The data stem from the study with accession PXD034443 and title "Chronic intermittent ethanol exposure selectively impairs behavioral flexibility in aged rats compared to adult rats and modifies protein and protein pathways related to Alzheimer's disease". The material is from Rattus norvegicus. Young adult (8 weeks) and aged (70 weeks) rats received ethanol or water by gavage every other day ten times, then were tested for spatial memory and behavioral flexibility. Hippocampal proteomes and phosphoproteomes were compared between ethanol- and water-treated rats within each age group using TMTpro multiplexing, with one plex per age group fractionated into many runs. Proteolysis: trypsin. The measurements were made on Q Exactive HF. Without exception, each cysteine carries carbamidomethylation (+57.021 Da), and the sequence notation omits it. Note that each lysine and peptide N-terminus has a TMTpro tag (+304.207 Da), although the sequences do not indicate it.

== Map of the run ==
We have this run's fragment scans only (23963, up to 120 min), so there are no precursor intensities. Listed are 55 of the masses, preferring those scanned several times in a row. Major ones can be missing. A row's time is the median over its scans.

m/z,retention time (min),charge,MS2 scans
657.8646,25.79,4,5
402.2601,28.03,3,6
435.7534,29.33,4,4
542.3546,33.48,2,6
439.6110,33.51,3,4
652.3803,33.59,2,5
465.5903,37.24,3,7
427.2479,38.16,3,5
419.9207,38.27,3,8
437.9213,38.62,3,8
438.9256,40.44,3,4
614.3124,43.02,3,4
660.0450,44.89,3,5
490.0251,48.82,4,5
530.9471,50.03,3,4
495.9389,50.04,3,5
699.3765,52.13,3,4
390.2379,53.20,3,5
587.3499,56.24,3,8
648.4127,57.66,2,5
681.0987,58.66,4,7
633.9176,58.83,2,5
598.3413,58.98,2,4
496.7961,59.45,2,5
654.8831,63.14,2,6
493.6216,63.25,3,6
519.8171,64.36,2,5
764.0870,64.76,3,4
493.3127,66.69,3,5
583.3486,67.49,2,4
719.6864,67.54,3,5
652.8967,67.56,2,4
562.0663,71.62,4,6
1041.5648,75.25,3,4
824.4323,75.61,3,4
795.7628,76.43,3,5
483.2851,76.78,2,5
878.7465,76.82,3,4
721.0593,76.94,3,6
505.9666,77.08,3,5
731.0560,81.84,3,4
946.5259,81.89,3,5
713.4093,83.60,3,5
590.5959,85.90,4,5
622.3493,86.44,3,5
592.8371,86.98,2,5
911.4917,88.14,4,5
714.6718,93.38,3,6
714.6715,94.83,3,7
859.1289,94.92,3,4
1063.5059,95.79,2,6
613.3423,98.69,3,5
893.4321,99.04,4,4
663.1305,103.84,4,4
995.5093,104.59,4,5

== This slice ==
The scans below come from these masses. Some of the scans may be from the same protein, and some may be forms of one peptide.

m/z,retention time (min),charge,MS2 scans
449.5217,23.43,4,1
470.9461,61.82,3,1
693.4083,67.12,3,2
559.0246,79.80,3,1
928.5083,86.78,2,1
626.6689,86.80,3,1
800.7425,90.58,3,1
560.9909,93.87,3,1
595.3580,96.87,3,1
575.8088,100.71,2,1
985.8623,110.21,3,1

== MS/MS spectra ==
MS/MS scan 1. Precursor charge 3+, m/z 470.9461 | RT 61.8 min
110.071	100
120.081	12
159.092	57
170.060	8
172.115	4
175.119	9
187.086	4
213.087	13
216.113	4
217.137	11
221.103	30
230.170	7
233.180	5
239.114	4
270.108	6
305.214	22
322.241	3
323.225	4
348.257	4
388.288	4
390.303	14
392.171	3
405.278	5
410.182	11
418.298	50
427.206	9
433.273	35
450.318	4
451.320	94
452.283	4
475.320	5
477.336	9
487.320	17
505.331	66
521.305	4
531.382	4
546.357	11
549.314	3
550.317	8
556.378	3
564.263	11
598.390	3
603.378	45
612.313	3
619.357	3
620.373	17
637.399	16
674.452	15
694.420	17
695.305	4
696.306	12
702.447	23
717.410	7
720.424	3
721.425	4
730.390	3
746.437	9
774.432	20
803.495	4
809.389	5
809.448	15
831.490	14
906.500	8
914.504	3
Best hit: LSPN(deam)GWK - 0.99
Protein: 2,4-dienoyl-CoA reductase [(3E)-enoyl-CoA-producing], mitochondrial (Decr1, Q64591)
Fragment assignments: y1 (451.320) | b2 (505.331) | Imm-W (159.092) | b1 (418.298) | whole tag (305.214) | b5 (774.432) | b2-H2O (487.320) | y2-NH3 (620.373) | y3 (694.420) | y2 (637.399) | y4 (809.448) | a1 (390.303) | int. PN(deam) (213.087) | a2 (477.336) | a5 (746.437) | y5 (906.500) | b4 (717.410) | int. PN(deam)G (270.108)

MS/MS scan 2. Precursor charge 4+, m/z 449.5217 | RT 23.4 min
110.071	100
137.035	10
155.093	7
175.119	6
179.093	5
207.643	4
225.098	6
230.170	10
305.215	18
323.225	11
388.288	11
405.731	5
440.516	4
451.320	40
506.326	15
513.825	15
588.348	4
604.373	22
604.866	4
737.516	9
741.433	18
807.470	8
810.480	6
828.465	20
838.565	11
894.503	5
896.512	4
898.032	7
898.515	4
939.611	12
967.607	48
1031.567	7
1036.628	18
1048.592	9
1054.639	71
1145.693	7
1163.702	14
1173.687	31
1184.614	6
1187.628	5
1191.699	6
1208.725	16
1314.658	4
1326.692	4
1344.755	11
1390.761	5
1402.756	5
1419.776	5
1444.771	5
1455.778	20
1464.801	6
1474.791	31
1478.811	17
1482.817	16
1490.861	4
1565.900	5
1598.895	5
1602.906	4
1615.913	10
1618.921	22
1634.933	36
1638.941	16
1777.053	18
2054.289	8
Best hit: KTESHH(ox)K - 0.90
Protein: Histone H2A type 2-A (H2ac18, P0CC09) (or a close relative)
Fragment assignments: Imm-H (110.071) | b4 (1054.639) | b3 (967.607) | y1 (451.320) | b5-H2O (1173.687) | y2 (604.373) | y4 (828.465) | y3 (741.433) | b4-H2O (1036.628) | whole tag (305.215) | a5 (1163.702) | a3 (939.611) | b6 (1344.755) | b2 (838.565) | b1 (737.516) | precursor++ (898.032) | b5 (1191.699) | int. SH (225.098) | y4-H2O++ (405.731)

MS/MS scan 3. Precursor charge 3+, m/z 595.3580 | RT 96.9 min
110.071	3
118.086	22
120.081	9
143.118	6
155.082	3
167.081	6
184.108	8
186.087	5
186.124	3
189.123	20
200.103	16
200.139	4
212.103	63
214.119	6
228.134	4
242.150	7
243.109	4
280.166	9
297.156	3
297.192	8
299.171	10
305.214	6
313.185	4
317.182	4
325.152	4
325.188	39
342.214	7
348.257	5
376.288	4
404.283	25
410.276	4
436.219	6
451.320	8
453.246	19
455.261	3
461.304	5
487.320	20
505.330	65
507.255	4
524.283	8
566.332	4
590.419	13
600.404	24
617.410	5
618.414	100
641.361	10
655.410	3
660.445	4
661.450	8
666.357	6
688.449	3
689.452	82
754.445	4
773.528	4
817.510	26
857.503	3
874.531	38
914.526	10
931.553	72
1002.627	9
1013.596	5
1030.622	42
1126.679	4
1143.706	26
Best hit: VTIAQGGVLPNIQAV - 0.99
Protein: Histone H2A type 2-A (H2ac18, P0CC09) (or a close relative)
Fragment assignments: b3 (618.414) | b4 (689.452) | b7 (931.553) | b2 (505.330) | int. PN (212.103) | b8 (1030.622) | int. LPN (325.188) | b6 (874.531) | b5 (817.510) | b9 (1143.706) | b1 (404.283) | b3-H2O (600.404) | y1 (118.086) | y2 (189.123) | b2-H2O (487.320) | int. PNIQ (453.246) | int. AQ (200.103) | a3 (590.419) | y3-H2O (299.171) | y6 (641.361) | b7-NH3 (914.526) | a8 (1002.627) | int. PNIQA (524.283) | int. PN-CO (184.108) | int. IQ (242.150) | int. GGV (214.119) | whole tag (305.214) | b8-NH3 (1013.596) | int. QG (186.087) | int. NI-CO (200.139) | int. QGG (243.109) | int. NI (228.134) | y3 (317.182) | int. IAQ (313.185) | a1 (376.288) | b9-NH3 (1126.679) | y7 (754.445) | b6-NH3 (857.503)

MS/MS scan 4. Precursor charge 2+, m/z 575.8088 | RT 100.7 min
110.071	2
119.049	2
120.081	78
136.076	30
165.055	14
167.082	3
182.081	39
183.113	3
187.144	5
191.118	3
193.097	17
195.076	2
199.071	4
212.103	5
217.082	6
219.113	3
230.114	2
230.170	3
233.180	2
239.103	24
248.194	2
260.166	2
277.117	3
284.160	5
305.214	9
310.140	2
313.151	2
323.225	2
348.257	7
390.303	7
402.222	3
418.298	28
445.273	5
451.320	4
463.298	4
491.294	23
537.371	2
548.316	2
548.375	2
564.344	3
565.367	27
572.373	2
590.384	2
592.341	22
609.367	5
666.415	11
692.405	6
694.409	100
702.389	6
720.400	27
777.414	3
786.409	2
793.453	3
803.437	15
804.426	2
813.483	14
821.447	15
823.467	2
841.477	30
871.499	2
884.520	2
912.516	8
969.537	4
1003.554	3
Best hit: LFEFAGY - 0.98
Protein: Arginine--tRNA ligase, cytoplasmic (Rars1, P40329)
Fragment assignments: b3 (694.409) | Imm-F (120.081) | y1 (182.081) | b4 (841.477) | Imm-Y (136.076) | b1 (418.298) | b2 (565.367) | y2 (239.103) | a4 (813.483) | a3 (666.415) | whole tag (305.214) | b5 (912.516) | a1 (390.303) | b6 (969.537) | int. FE (277.117) | int. FA-CO (191.118) | int. FA (219.113) | a2 (537.371) | b4-H2O (823.467) | y3 (310.140) | a5 (884.520)

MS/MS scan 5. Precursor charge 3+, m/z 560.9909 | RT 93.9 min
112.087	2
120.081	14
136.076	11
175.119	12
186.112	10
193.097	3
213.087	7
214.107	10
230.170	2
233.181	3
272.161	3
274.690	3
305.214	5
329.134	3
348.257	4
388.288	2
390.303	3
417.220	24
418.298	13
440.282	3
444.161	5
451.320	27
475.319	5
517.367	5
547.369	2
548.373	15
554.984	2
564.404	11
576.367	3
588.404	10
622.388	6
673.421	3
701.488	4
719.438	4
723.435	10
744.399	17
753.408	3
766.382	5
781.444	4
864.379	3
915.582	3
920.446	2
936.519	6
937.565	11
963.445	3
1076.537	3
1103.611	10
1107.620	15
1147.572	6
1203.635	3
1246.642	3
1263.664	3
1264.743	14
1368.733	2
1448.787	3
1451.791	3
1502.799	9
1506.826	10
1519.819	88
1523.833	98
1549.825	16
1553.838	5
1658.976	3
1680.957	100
Best hit: no peptide assigned

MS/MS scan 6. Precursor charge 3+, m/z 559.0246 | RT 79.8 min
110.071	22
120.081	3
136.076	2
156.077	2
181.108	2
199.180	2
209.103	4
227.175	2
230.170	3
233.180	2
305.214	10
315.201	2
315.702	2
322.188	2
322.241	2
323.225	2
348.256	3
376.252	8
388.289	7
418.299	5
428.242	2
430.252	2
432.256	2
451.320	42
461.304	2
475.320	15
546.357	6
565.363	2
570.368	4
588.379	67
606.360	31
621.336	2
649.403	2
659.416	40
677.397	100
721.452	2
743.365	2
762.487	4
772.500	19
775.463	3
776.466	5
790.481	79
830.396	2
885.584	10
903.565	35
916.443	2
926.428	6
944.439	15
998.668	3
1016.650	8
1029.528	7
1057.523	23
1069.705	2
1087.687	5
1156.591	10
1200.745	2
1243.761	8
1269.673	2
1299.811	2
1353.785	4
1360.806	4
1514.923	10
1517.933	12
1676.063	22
Best hit: AVMAILLAHK - 0.99
Protein: Zc3hc1 protein (Zc3hc1, B2RYM6)
Fragment assignments: b4 (677.397) | b5 (790.481) | y2 (588.379) | y1 (451.320) | y3 (659.416) | b6 (903.565) | b3 (606.360) | Imm-H (110.071) | y4 (772.500) | b2 (475.320) | y5 (885.584) | whole tag (305.214) | b1 (376.252) | b7 (1016.650) | b8 (1087.687) | a5 (762.487) | y2-H2O (570.368) | int. AH (209.103) | a1 (348.256) | y6 (998.668) | a4 (649.403) | y8 (1200.745) | y7 (1069.705) | int. IL (227.175) | int. LAH (322.188) | y9 (1299.811) | int. AH-CO (181.108) | int. IL-CO (199.180)

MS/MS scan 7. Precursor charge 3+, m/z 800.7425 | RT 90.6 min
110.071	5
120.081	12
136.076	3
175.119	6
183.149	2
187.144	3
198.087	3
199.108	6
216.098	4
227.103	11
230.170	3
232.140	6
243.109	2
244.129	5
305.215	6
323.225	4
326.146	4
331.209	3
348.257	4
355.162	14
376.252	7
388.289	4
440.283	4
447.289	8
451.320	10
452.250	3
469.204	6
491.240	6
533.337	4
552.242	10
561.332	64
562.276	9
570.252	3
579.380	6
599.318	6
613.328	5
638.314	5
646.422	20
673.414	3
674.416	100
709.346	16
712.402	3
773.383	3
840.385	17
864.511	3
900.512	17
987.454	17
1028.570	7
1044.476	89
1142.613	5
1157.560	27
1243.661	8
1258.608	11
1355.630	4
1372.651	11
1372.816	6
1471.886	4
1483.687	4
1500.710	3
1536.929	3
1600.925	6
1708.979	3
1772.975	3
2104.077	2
Best hit: AANIPEQNTIGFMFACVGR - 0.99
Protein: F-box protein 22 (Fbxo22, Q32Q88)
Fragment assignments: b4 (674.416) | y9 (1044.476) | b3 (561.332) | y10 (1157.560) | a4 (646.422) | y8 (987.454) | y7 (840.385) | b6 (900.512) | y6 (709.346) | int. PEQ (355.162) | Imm-F (120.081) | y12 (1372.651) | int. PE (227.103) | y11 (1258.608) | y5 (562.276) | b9 (1243.661) | b2 (447.289) | b1 (376.252) | b7 (1028.570) | int. PEQN (469.204) | whole tag (305.215) | int. PE-CO (199.108) | y2 (232.140) | y1 (175.119) | y4 (491.240) | b8 (1142.613) | int. NT (216.098) | a3 (533.337) | y12-NH3 (1355.630) | a1 (348.257) | y13-NH3 (1483.687) | int. PEQNT (570.252) | y13 (1500.710) | int. NT-H2O (198.087) | y3 (331.209) | int. QN (243.109)

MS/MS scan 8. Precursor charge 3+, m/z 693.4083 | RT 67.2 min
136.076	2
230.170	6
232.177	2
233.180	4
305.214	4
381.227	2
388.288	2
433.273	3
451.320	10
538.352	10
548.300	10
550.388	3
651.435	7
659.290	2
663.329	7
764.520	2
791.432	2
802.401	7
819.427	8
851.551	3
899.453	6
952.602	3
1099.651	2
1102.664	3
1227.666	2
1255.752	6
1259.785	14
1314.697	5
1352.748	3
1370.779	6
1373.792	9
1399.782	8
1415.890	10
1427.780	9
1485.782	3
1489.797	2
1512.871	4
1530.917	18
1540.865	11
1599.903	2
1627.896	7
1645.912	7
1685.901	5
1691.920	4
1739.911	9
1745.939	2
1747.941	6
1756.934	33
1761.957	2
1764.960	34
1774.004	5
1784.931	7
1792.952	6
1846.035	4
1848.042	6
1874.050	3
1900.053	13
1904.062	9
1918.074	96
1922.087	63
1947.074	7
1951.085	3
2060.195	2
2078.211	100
Best hit: QDDRPPLTSLLSK - 0.99
Protein: Cytoskeleton-associated protein 5 (Ckap5, A0A8I6ALB1)
Fragment assignments: precursor (2078.211) | y11 (1530.917) | y9 (1259.785) | b11 (1540.865) | b2 (548.300) | y2 (538.352) | y10 (1415.890) | y1 (451.320) | b10 (1427.780) | b4 (819.427) | a10 (1399.782) | b4-NH3 (802.401) | y3 (651.435) | b12 (1627.896) | b3 (663.329) | b5-NH3 (899.453) | b9 (1314.697) | whole tag (305.214) | a11 (1512.871) | y5 (851.551) | b1 (433.273) | y6 (952.602) | y4 (764.520) | a12 (1599.903) | a4 (791.432) | b8 (1227.666)

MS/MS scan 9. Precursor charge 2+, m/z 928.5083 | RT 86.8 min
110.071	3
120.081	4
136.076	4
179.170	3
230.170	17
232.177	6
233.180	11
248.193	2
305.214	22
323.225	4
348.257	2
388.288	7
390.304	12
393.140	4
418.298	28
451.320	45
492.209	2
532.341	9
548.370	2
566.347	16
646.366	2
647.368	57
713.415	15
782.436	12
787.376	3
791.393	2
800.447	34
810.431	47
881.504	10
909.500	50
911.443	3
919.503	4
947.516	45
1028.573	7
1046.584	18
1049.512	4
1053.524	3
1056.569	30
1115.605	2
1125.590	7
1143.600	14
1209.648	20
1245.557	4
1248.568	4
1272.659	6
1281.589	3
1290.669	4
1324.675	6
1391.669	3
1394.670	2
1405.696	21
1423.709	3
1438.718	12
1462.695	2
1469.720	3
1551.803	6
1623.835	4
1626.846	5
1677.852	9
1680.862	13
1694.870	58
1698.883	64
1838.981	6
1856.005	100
Best hit: LNDYVFSFDK - 0.99
Protein: Arginine--tRNA ligase, cytoplasmic (Rars1, P40329)
Fragment assignments: precursor (1856.005) | b3 (647.368) | b5 (909.500) | b4 (810.431) | y1 (451.320) | y5 (947.516) | y4 (800.447) | b6 (1056.569) | b1 (418.298) | whole tag (305.214) | b9 (1405.696) | y7 (1209.648) | y6 (1046.584) | y2 (566.347) | y3 (713.415) | b7 (1143.600) | y4-H2O (782.436) | y9 (1438.718) | a1 (390.304) | a5 (881.504) | b2 (532.341) | b7-H2O (1125.590) | y6-H2O (1028.573) | b8-H2O (1272.659) | y8 (1324.675) | Imm-F (120.081) | b8 (1290.669) | precursor-H2O++ (919.503) | int. NDY (393.140) | Imm-Y (136.076) | int. NDYV (492.209) | a7 (1115.605)

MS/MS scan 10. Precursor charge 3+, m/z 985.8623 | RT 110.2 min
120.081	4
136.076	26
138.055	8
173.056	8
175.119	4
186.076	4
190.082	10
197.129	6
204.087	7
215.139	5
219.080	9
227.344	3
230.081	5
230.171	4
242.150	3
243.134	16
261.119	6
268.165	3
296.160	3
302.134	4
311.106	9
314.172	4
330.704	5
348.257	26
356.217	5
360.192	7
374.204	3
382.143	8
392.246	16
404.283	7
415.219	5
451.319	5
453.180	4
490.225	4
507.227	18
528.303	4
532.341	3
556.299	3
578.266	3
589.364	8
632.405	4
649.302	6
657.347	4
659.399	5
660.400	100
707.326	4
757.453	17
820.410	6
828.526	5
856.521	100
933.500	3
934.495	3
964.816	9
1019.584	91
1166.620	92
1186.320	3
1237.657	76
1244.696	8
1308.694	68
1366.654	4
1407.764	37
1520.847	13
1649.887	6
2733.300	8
Best hit: VGAGAPVYM(ox)AAVLEYLTAEILELAGN - 0.99
Protein: Histone H2A type 2-A (H2ac18, P0CC09)
Fragment assignments: b5 (660.400) | b7 (856.521) | b9 (1166.620) | b8 (1019.584) | b10 (1237.657) | b11 (1308.694) | b12 (1407.764) | Imm-Y (136.076) | int. PVYM(ox) (507.227) | b6 (757.453) | int. LE (243.134) | b13 (1520.847) | y2 (190.082) | int. YM(ox) (311.106) | int. M(ox)A (219.080) | b4 (589.364) | b11-CH4SO (1244.696) | int. YM(ox)A (382.143) | y2-NH3 (173.056) | b1 (404.283) | int. PVY (360.192) | int. PVYM(ox)AA (649.302) | y3 (261.119) | int. PV (197.129) | b14 (1649.887) | int. LT (215.139) | a7 (828.526) | int. LTAE (415.219) | int. EIL (356.217) | int. YM(ox)AA (453.180) | int. AEI (314.172) | int. TAE (302.134) | a5 (632.405) | int. AEI-H2O (296.160) | y4 (374.204) | int. AAV (242.150) | b3 (532.341) | int. PVYM(ox)A (578.266) | int. APV (268.165)

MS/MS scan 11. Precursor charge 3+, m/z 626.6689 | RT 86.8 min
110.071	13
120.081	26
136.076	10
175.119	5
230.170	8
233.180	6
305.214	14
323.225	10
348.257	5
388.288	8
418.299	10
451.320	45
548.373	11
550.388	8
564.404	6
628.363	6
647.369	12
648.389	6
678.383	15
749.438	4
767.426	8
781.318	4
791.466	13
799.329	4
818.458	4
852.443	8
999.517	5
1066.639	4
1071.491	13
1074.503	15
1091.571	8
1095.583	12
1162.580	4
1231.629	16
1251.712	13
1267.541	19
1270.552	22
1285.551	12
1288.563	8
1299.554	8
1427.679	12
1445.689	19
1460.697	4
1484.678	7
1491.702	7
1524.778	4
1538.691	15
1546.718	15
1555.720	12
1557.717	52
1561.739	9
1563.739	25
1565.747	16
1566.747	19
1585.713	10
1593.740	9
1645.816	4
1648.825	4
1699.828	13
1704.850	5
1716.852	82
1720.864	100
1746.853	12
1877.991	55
Best hit: no peptide assigned

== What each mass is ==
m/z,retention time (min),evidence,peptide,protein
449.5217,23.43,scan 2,KTESHH(ox)K,H2ac18 (or a close relative)
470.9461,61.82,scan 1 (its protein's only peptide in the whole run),LSPN(deam)GWK,Decr1 (rests on one peptide)
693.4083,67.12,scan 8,QDDRPPLTSLLSK,Ckap5
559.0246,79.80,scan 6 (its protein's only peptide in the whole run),AVMAILLAHK,Zc3hc1 (rests on one peptide)
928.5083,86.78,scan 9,LNDYVFSFDK,Rars1
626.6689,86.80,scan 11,not assigned,-
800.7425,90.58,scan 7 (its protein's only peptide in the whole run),AANIPEQNTIGFMFACVGR,Fbxo22 (rests on one peptide)
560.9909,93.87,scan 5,not assigned,-
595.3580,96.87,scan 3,VTIAQGGVLPNIQAV,H2ac18 (or a close relative)
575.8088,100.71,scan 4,LFEFAGY,Rars1
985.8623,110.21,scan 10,VGAGAPVYM(ox)AAVLEYLTAEILELAGN,H2ac18

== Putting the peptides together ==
- Scans 2, 3 and 10: 3 peptides of Histone H2A type 2-A (H2ac18, P0CC09). These scans cover residues 44-69, 101-115 and 120-126 of its 130 residues. 2 of the peptides could also come from a close relative.
- Scans 4 and 9: 2 peptides of Arginine--tRNA ligase, cytoplasmic (Rars1, P40329). These scans cover residues 224-230 and 513-522 of its 660 residues.